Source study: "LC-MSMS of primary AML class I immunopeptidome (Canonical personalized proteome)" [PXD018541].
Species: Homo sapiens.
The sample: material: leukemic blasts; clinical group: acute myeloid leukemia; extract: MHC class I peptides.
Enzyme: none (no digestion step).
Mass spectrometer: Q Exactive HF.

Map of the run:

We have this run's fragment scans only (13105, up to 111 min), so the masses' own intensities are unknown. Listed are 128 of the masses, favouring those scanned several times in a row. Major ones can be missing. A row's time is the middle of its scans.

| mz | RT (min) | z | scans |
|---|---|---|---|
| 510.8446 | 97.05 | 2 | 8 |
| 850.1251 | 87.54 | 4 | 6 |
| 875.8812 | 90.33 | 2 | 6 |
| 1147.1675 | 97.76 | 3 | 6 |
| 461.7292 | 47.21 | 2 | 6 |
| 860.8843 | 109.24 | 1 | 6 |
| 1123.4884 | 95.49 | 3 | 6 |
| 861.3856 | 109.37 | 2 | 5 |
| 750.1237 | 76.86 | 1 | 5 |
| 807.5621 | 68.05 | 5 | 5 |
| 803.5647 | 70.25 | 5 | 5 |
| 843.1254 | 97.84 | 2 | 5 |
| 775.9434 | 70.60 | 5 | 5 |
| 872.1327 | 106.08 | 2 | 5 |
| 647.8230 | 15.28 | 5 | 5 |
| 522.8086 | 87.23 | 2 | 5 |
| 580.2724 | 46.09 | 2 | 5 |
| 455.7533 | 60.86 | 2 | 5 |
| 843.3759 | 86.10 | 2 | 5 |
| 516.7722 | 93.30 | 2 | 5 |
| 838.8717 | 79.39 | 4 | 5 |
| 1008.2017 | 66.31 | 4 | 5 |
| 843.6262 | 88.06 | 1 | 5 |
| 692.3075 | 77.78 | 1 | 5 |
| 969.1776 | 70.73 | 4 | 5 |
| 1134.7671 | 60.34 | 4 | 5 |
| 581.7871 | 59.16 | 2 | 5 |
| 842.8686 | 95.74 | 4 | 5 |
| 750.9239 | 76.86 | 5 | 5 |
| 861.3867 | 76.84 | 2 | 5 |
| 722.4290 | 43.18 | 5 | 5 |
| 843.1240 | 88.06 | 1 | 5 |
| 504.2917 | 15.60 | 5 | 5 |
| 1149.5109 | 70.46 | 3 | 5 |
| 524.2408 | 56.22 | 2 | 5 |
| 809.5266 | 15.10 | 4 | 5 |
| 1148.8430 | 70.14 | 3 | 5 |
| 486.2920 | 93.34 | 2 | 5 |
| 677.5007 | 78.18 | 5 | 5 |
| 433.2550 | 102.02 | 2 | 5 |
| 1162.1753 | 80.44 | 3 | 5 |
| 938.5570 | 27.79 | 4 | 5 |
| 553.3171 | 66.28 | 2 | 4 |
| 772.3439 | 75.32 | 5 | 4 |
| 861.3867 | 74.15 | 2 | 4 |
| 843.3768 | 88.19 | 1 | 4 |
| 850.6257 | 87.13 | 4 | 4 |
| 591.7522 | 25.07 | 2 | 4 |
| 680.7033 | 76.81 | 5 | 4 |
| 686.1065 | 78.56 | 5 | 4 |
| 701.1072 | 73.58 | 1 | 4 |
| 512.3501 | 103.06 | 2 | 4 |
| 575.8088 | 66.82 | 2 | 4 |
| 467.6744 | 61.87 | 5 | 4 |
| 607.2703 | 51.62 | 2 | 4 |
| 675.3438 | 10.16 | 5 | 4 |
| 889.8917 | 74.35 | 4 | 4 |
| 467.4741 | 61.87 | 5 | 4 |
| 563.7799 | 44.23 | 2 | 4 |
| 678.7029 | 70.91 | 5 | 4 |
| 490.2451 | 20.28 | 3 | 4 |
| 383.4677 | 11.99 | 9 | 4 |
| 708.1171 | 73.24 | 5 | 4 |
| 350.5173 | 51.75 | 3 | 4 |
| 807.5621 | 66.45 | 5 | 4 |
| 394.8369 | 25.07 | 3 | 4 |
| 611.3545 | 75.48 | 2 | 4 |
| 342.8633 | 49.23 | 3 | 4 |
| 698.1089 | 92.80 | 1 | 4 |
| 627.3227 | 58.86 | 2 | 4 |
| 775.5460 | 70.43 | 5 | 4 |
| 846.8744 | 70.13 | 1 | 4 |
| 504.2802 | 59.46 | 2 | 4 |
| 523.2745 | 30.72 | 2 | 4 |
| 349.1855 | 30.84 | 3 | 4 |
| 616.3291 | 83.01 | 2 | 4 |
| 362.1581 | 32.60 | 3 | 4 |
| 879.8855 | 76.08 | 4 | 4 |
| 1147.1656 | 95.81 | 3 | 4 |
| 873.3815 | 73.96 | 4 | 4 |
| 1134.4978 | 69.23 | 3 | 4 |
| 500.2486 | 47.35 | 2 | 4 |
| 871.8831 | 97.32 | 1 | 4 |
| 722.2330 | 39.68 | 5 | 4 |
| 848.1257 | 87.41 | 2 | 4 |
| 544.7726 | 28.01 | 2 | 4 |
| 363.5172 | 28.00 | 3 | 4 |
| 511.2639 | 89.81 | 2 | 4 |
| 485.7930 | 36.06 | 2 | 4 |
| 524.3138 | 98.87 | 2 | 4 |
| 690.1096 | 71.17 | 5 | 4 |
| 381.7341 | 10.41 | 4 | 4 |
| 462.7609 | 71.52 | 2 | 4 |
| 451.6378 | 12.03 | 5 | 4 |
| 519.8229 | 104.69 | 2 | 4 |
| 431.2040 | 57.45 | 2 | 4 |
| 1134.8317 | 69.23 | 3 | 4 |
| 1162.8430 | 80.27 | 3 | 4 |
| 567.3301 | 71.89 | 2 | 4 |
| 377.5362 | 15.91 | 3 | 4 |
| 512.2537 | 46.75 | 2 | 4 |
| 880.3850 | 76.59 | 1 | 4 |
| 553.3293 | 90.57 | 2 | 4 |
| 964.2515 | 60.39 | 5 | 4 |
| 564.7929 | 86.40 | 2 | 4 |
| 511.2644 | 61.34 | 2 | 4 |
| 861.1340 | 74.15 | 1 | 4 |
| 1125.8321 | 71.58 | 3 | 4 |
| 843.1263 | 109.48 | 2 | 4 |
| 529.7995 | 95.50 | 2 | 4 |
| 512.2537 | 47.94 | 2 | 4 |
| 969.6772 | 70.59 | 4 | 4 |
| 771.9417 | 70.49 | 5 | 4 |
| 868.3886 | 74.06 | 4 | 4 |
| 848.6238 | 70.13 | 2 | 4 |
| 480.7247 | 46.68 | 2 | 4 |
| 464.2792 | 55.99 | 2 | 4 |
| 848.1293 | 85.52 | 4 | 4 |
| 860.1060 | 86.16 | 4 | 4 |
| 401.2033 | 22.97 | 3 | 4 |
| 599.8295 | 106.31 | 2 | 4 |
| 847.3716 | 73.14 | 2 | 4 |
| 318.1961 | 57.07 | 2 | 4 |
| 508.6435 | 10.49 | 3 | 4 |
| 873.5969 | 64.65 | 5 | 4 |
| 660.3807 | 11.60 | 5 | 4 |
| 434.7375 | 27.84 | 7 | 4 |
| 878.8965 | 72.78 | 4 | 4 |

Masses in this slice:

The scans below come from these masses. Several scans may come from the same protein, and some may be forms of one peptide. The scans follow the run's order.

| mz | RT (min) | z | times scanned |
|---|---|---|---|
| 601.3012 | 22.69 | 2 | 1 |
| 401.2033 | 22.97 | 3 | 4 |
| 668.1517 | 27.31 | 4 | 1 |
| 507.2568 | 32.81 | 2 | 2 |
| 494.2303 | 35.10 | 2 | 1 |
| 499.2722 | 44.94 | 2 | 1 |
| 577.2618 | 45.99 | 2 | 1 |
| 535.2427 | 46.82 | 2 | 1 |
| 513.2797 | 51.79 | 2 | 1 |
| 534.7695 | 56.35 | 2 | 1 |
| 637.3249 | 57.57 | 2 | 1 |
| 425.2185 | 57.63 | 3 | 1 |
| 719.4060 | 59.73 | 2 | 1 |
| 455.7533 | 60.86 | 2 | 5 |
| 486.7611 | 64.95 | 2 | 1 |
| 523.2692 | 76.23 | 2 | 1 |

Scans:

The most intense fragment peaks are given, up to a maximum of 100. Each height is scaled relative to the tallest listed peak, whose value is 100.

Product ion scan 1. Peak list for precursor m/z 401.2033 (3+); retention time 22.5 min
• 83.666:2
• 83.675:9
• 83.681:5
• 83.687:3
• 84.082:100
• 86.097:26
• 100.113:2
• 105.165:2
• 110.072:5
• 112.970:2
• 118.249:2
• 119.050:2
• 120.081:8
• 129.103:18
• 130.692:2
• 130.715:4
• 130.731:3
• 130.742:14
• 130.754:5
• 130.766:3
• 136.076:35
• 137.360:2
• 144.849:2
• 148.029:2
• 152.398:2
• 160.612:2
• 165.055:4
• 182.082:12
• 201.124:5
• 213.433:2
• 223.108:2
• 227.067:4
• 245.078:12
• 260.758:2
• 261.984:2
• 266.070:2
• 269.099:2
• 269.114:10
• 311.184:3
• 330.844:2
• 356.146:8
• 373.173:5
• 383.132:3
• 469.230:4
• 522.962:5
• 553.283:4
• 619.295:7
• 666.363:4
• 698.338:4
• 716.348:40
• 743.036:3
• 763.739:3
Candidate: KEDIPGRHSY
Conf.: near certain
Peak assignments: 84.08 K-17 immonium, 86.10 L/I immonium, 110.07 H immonium, 136.08 Y immonium, 182.08 y1, 269.11 y2, 311.18 PGR internal, 356.15 b3-17, 373.17 b3, 469.23 b4-17, 619.30 y5, 698.34 y6-18, 716.35 y6

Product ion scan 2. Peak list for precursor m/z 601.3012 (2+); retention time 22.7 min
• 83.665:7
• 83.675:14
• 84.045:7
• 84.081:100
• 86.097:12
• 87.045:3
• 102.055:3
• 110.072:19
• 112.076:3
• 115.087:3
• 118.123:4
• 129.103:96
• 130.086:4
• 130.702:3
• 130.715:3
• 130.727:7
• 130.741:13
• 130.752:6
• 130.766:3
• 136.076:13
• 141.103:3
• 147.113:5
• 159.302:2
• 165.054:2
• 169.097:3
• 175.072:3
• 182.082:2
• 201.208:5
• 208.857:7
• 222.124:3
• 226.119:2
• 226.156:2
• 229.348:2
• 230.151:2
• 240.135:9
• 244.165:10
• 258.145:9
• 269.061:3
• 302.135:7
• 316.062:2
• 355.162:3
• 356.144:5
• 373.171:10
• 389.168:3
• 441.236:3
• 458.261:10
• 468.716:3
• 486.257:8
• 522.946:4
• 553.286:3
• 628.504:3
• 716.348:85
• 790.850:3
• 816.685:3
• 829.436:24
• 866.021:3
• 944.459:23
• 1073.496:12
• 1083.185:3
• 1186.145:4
The same neutral mass as scan 1, at another charge and at about the same time. Recurring here: that scan's b3, y1 and y6.
Candidate: KEDIPGRHSY
Conf.: near certain
Peak assignments: 84.05 E-18 immonium, 84.08 K-17 immonium, 86.10 L/I immonium, 102.06 E immonium, 110.07 H immonium, 136.08 Y immonium, 182.08 y1, 230.15 a2, 240.14 b2-18, 258.15 b2, 355.16 b3-18, 356.14 b3-17, 373.17 b3, 458.26 a4, 486.26 b4, 716.35 y6, 829.44 y7, 944.46 y8, 1073.50 y9

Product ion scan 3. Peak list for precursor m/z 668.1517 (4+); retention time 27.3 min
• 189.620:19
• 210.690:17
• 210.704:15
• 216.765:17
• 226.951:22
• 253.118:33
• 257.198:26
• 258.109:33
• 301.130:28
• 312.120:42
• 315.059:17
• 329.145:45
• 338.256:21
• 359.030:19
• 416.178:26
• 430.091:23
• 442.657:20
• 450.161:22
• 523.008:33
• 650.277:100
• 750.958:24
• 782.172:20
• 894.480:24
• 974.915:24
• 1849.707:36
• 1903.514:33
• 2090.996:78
Candidate: unknown

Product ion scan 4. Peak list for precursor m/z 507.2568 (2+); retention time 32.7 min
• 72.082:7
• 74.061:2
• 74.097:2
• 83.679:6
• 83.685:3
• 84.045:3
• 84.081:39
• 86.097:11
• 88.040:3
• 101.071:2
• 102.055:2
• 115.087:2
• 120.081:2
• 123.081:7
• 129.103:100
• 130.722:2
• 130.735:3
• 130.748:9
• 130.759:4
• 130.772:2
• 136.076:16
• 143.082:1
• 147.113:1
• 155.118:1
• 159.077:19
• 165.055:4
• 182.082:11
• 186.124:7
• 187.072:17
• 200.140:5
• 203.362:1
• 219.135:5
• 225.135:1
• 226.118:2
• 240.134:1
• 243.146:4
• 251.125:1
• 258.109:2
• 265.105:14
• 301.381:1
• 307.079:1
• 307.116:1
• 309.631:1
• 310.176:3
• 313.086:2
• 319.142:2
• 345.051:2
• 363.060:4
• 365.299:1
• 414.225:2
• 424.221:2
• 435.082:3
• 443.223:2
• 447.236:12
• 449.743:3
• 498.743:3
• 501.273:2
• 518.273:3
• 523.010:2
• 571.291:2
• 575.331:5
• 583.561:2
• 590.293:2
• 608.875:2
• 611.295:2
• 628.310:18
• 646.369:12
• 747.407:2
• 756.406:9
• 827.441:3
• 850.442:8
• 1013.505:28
Candidate: DAAKGFGGKY
Conf.: near certain
Peak assignments: 84.08 K-17 immonium, 88.04 a1, 120.08 F immonium, 136.08 Y immonium, 159.08 a2, 182.08 y1, 187.07 b2, 243.15 GGK internal, 258.11 b3, 310.18 y2, 319.14 GFGG internal, 414.23 y8(2+), 424.22 y4, 443.22 b5, 449.74 y9(2+), 498.74 p-17(2+), 571.29 y5, 590.29 b6, 628.31 y6, 756.41 y7, 827.44 y8, 1013.51 p

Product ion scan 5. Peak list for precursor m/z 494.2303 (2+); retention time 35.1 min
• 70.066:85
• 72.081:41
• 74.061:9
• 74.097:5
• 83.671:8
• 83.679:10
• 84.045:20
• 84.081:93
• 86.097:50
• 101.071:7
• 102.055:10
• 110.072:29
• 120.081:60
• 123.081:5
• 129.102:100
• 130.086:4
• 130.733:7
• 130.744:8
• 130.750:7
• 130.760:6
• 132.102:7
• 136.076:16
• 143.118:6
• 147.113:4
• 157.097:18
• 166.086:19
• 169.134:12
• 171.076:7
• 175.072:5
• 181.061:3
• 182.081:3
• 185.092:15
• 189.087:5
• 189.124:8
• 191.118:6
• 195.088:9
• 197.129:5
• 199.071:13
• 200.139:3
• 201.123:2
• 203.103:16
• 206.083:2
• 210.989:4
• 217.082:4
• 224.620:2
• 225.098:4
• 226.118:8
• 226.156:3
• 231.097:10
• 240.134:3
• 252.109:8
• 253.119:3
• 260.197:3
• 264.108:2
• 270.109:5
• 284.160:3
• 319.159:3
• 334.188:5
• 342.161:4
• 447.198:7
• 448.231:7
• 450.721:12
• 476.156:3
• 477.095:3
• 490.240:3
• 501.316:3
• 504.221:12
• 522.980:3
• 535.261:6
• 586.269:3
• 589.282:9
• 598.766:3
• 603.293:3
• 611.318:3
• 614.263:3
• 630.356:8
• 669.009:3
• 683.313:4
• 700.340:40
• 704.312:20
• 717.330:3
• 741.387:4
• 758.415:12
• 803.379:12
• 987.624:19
Candidate: ESAPVHNSF
Conf.: very likely
Peak assignments: 70.07 P immonium, 72.08 V immonium, 84.05 E-18 immonium, 102.06 a1, 110.07 H immonium, 120.08 F immonium, 166.09 y1, 189.09 a2, 199.07 b2-18, 217.08 b2, 253.12 y2, 270.11 b3-18, 334.19 PVH internal, 342.16 y6-17(2+), 448.23 PVHN internal, 504.22 y4, 535.26 PVHNS internal, 586.27 y5-17, 603.29 y5, 683.31 y6-17, 700.34 y6, 717.33 b7-18

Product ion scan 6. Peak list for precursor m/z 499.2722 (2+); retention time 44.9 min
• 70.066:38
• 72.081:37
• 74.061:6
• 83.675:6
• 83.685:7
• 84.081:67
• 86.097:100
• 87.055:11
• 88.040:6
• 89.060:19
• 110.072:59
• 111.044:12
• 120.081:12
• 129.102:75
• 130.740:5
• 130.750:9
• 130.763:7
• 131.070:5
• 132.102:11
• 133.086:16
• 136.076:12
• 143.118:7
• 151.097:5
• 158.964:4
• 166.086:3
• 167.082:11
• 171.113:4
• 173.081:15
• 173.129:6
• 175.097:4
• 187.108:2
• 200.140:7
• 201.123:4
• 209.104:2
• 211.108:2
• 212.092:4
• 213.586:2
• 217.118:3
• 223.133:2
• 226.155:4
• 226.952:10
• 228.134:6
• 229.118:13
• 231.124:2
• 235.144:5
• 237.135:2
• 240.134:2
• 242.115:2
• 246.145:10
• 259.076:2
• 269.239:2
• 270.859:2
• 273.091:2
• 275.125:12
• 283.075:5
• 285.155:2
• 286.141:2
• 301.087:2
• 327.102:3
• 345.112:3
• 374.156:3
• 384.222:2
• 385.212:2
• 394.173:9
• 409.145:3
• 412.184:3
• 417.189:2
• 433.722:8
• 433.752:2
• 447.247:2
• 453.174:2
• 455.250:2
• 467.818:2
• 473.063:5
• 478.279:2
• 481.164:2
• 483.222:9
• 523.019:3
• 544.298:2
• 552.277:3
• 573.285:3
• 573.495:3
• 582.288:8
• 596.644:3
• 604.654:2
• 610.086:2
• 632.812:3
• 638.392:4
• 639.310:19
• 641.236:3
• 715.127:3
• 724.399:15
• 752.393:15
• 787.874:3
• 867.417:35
Candidate: HHHAVGLNL
Conf.: near certain
Peak assignments: 72.08 V immonium, 86.10 L/I immonium, 87.06 N immonium, 110.07 H immonium, 132.10 y1, 228.13 y2-18, 229.12 y2-17, 242.12 b4(2+), 246.15 y2, 275.13 b2, 285.16 GLN internal, 384.22 VGLN internal, 394.17 b3-18, 412.18 b3, 433.72 b8(2+), 483.22 b4, 582.29 b5, 639.31 b6, 724.40 a7, 752.39 b7

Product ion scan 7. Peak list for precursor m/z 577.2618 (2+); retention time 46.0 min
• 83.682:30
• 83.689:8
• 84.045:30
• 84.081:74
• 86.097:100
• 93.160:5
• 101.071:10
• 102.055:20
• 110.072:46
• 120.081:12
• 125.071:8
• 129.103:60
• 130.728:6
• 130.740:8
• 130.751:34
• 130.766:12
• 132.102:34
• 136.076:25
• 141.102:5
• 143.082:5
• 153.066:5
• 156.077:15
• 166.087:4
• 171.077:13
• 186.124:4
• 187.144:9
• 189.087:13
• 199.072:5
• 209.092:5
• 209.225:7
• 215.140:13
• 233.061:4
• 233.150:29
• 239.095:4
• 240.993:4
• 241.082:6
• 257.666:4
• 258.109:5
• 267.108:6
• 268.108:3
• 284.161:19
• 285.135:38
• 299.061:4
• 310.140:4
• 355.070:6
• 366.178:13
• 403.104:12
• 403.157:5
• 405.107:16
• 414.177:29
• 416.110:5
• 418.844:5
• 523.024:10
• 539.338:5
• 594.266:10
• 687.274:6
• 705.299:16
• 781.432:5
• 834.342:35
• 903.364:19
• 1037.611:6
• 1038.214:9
Candidate: FHEYQESTI
Conf.: near certain
Peak assignments: 84.05 E-18 immonium, 86.10 L/I immonium, 101.07 Q immonium, 102.06 E immonium, 110.07 H immonium, 120.08 F immonium, 132.10 y1, 136.08 Y immonium, 171.08 ST-18 internal, 189.09 ST internal, 215.14 y2-18, 233.15 y2, 258.11 QE internal, 267.11 HE internal, 285.14 b2, 414.18 b3, 705.30 b5, 834.34 b6, 903.36 b7-18

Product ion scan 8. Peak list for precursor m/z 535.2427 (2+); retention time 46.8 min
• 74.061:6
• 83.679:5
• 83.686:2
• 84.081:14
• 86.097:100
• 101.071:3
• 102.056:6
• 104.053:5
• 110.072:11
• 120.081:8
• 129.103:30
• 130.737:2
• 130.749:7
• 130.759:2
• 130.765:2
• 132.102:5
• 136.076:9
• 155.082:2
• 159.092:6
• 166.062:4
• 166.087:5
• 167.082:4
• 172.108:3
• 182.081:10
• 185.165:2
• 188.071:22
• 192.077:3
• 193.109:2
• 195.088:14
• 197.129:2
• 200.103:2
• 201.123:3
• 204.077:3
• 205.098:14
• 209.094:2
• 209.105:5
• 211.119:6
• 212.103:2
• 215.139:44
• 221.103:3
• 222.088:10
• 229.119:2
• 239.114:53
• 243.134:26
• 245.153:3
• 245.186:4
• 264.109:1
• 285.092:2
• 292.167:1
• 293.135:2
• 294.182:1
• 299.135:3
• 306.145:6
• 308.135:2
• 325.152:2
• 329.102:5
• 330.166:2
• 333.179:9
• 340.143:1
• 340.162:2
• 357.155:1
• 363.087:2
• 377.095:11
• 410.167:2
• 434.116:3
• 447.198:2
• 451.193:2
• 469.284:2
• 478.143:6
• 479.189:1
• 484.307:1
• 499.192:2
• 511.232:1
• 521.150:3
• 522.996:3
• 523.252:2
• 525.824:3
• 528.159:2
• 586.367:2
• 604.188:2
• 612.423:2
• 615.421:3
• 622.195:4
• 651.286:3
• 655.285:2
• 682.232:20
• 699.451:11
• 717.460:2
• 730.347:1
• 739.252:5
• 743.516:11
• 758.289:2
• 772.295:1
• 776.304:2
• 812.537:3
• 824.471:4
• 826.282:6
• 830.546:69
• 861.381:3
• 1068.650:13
Candidate: AHMDGTYKF
Conf.: very likely
Peak assignments: 74.06 T immonium, 84.08 K-17 immonium, 104.05 M immonium, 110.07 H immonium, 120.08 F immonium, 136.08 Y immonium, 166.09 y1, 209.11 b2, 294.18 y2, 340.14 b3, 730.35 y6, 758.29 b7-18, 776.30 b7, 861.38 y7
Probably co-isolated: THSKRTLLI, 2+, precursor 534.83. Ions: 132.10 y1, 239.11 b2, 245.19 y2, 615.42 y5, 743.52 y6, 824.47 b7, 830.55 y7

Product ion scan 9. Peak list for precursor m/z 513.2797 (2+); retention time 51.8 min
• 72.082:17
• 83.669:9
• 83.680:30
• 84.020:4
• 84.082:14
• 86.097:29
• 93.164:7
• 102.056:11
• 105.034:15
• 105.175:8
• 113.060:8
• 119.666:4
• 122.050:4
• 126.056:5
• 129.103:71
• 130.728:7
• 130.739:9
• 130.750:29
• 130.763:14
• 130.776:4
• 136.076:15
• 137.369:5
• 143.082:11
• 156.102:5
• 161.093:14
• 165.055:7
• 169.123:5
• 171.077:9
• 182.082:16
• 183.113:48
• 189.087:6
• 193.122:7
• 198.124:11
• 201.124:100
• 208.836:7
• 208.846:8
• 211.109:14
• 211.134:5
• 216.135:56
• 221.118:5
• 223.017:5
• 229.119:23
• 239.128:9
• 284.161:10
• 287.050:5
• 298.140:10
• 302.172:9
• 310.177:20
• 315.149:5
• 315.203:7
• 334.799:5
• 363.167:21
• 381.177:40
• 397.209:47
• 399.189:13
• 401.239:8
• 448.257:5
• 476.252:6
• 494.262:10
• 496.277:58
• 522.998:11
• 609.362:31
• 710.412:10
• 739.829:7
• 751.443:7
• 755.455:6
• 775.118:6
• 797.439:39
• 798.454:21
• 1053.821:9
Candidate: EVSTLVSKY
Conf.: near certain
Peak assignments: 72.08 V immonium, 84.08 K-17 immonium, 86.10 L/I immonium, 102.06 a1, 136.08 Y immonium, 161.09 ST-28 internal, 171.08 ST-18 internal, 182.08 y1, 189.09 ST internal, 198.12 SK-18 internal, 201.12 a2, 211.11 b2-18, 216.14 SK internal, 229.12 b2, 284.16 STL-18 internal, 298.14 b3-18, 302.17 STL internal, 310.18 y2, 315.20 VSK internal, 397.21 y3, 399.19 b4-18, 401.24 VSTL internal, 496.28 y4, 609.36 y5, 710.41 y6, 797.44 y7

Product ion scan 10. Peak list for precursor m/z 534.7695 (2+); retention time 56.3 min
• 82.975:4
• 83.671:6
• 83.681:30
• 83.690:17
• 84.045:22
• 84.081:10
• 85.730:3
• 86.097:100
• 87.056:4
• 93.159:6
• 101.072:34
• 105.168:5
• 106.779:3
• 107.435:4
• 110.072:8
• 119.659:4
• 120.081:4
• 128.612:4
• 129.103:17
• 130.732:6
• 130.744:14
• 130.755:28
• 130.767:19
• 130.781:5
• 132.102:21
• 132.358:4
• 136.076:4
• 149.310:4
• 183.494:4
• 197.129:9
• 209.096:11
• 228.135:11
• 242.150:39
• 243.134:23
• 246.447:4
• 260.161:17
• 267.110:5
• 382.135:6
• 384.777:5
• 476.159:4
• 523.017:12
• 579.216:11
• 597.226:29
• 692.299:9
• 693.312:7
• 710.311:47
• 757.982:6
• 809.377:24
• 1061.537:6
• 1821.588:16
Candidate: EHDSQIVQI
Conf.: near certain
Peak assignments: 84.05 E-18 immonium, 86.10 L/I immonium, 101.07 Q immonium, 110.07 H immonium, 132.10 y1, 228.14 VQ internal, 242.15 y2-18, 243.13 y2-17, 260.16 y2, 267.11 b2, 382.14 b3, 579.22 b5-18, 597.23 b5, 692.30 b6-18, 710.31 b6, 809.38 b7

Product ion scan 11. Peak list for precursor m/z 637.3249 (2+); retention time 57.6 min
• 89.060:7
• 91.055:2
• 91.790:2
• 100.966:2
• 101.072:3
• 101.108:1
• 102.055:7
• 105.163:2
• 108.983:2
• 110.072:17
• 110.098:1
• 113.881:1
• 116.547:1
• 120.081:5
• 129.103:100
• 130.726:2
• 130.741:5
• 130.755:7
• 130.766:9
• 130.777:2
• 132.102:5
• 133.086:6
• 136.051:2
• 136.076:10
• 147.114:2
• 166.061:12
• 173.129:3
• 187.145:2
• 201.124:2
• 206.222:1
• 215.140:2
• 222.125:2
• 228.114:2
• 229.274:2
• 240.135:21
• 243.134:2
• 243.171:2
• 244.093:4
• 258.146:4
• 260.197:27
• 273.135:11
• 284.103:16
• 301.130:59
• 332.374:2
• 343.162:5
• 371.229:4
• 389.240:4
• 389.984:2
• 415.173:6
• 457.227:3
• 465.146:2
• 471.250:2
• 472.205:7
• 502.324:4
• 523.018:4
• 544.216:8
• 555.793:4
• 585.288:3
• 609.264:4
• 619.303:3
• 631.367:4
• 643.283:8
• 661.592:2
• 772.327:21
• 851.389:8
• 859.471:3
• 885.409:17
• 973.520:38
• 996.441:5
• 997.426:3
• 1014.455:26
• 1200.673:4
Candidate: YHNEVEIEKL
Conf.: near certain
Peak assignments: 101.11 K immonium, 102.06 E immonium, 110.07 H immonium, 132.10 y1, 136.08 Y immonium, 215.14 EI-28 internal, 240.14 EK-18 internal, 243.13 EI internal, 243.17 y2-17, 244.09 NE internal, 258.15 EK internal, 260.20 y2, 273.14 a2, 301.13 b2, 343.16 NEV internal, 371.23 y3-18, 389.24 y3, 415.17 b3, 472.21 NEVE internal, 502.32 y4, 544.22 b4, 555.79 y9(2+), 631.37 y5, 643.28 b5, 772.33 b6, 859.47 y7, 885.41 b7, 973.52 y8, 996.44 b8-18, 997.43 b8-17, 1014.46 b8

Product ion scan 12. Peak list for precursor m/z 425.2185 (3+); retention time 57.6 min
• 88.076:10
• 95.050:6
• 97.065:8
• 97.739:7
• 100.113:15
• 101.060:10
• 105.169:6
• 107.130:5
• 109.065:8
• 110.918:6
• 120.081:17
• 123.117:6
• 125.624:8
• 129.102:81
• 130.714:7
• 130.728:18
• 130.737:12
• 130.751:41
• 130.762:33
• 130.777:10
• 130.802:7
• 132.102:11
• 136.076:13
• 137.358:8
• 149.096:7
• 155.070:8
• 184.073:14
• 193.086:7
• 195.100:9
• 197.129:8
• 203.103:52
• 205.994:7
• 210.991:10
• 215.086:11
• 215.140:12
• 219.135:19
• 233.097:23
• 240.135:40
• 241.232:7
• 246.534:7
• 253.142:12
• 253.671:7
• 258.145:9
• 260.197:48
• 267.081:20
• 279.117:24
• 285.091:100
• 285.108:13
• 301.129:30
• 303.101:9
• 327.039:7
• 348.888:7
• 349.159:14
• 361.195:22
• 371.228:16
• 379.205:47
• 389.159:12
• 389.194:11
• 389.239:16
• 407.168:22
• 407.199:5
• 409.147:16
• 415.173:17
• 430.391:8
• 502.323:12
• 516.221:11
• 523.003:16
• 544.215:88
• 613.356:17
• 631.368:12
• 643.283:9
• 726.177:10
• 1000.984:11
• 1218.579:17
The same neutral mass as scan 11, in a different charge state and at about the same time. Recurring here: that scan's b3, b4, b5, y1, y2, y3, y4 and y5.
Candidate: YHNEVEIEKL
Conf.: near certain
Peak assignments: 132.10 y1, 136.08 Y immonium, 260.20 y2, 301.13 b2, 371.23 y3-18, 389.24 y3, 415.17 b3, 502.32 y4, 516.22 a4, 544.22 b4, 613.36 y5-18, 631.37 y5, 643.28 b5

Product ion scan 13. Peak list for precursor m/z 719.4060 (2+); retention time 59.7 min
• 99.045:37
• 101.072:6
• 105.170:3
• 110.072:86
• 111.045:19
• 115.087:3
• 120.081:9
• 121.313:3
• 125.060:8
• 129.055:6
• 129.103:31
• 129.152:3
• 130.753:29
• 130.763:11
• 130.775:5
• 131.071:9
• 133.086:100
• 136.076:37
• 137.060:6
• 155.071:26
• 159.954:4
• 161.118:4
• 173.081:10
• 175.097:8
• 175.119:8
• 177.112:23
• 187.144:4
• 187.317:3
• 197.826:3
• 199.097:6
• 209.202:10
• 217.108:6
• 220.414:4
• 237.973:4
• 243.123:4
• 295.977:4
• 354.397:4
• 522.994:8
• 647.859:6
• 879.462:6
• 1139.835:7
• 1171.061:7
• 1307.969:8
Candidate: unassigned

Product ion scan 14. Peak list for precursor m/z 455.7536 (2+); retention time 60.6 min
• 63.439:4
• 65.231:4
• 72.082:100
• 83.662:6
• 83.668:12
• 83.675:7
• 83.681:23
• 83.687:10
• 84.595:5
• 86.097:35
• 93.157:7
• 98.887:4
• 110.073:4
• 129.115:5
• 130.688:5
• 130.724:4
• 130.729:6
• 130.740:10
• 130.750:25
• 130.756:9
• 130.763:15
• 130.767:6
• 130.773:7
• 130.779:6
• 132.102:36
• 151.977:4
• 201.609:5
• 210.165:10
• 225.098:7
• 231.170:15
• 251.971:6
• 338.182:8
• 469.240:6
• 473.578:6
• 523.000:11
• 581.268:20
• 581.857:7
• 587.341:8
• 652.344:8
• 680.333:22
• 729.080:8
Candidate: SHIGDAVVI
Conf.: near certain
Peak assignments: 72.08 V immonium, 86.10 L/I immonium, 110.07 H immonium, 132.10 y1, 225.10 b2, 231.17 y2, 338.18 b3, 581.27 b6, 652.34 a7, 680.33 b7

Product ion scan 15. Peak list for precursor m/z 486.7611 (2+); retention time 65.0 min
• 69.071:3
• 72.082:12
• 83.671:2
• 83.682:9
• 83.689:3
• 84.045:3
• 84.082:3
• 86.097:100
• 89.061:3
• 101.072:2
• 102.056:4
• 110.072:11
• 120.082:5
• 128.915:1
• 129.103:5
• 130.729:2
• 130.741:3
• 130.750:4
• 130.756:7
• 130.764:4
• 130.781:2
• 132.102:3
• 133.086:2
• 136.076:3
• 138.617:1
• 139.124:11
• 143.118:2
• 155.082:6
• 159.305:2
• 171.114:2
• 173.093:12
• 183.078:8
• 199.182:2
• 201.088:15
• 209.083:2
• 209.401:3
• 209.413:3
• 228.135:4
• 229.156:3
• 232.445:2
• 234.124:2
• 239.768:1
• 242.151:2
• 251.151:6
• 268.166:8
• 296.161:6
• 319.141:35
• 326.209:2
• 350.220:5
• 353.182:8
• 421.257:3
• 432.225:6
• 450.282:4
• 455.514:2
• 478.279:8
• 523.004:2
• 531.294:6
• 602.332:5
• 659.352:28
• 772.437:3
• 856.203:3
Candidate: EAIGAVIHY
Conf.: near certain
Peak assignments: 72.08 V immonium, 84.05 E-18 immonium, 86.10 L/I immonium, 102.06 a1, 110.07 H immonium, 136.08 Y immonium, 143.12 IG-28 internal, 171.11 IG internal, 173.09 a2, 183.08 b2-18, 201.09 b2, 228.14 GAV internal, 242.15 AIG internal, 251.15 IH internal, 296.16 b3-18, 319.14 y2, 350.22 VIH internal, 353.18 b4-18, 421.26 AVIH internal, 432.23 y3, 531.29 y4, 602.33 y5, 659.35 y6, 772.44 y7

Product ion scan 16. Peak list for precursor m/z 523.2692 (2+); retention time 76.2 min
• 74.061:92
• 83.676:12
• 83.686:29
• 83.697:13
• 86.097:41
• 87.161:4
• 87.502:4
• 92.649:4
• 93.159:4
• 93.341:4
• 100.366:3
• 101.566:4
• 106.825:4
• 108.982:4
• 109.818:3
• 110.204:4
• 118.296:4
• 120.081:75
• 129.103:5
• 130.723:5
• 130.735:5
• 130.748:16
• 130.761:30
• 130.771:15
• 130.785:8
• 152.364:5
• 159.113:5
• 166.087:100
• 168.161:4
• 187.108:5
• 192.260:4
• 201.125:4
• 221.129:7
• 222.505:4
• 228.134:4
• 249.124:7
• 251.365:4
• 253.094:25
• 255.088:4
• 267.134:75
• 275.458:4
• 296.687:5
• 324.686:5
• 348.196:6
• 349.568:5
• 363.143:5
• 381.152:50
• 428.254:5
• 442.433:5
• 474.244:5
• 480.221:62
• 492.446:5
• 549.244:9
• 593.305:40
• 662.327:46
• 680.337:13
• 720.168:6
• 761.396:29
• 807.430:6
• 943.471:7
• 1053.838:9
Candidate: DHQVISVTF
Conf.: near certain
Peak assignments: 74.06 T immonium, 86.10 L/I immonium, 120.08 F immonium, 159.11 SV-28 internal, 166.09 y1, 187.11 SV internal, 201.13 IS internal, 228.13 QV internal, 249.12 y2-18, 253.09 b2, 267.13 y2, 348.20 y3-18, 363.14 b3-18, 381.15 b3, 428.25 QVIS internal, 480.22 b4, 593.31 b5, 662.33 b6-18, 680.34 b6, 761.40 b7-18

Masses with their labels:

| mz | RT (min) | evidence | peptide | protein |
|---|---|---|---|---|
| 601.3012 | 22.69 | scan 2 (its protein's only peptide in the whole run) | KEDIPGRHSY | CPA3 (rests on one peptide) |
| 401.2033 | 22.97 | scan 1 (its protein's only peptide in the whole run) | KEDIPGRHSY | CPA3 (rests on one peptide) |
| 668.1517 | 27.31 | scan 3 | unknown | - |
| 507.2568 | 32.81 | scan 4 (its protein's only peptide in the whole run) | DAAKGFGGKY | HCLS1 (rests on one peptide) |
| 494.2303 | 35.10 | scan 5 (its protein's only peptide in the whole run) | ESAPVHNSF | TMEM131L (rests on one peptide) |
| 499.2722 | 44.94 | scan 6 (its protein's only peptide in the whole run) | HHHAVGLNL | CBX4 (rests on one peptide) |
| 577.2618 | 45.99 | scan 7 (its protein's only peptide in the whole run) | FHEYQESTI | RAB5B (or a close relative) (rests on one peptide) |
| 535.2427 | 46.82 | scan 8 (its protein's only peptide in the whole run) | AHMDGTYKF | TMED2 (rests on one peptide) |
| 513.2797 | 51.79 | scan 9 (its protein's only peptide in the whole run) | EVSTLVSKY | EXOC3 (rests on one peptide) |
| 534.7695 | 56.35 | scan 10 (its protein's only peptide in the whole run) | EHDSQIVQI | RC3H1 (rests on one peptide) |
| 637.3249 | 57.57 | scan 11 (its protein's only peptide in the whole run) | YHNEVEIEKL | SMC1A (rests on one peptide) |
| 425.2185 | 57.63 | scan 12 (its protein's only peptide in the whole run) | YHNEVEIEKL | SMC1A (rests on one peptide) |
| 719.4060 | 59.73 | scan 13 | unknown | - |
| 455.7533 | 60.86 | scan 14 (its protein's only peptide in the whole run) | SHIGDAVVI | PCNA (rests on one peptide) |
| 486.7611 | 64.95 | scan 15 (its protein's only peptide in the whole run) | EAIGAVIHY | NCDN (rests on one peptide) |
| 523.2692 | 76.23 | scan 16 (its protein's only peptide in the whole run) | DHQVISVTF | SART3 (rests on one peptide) |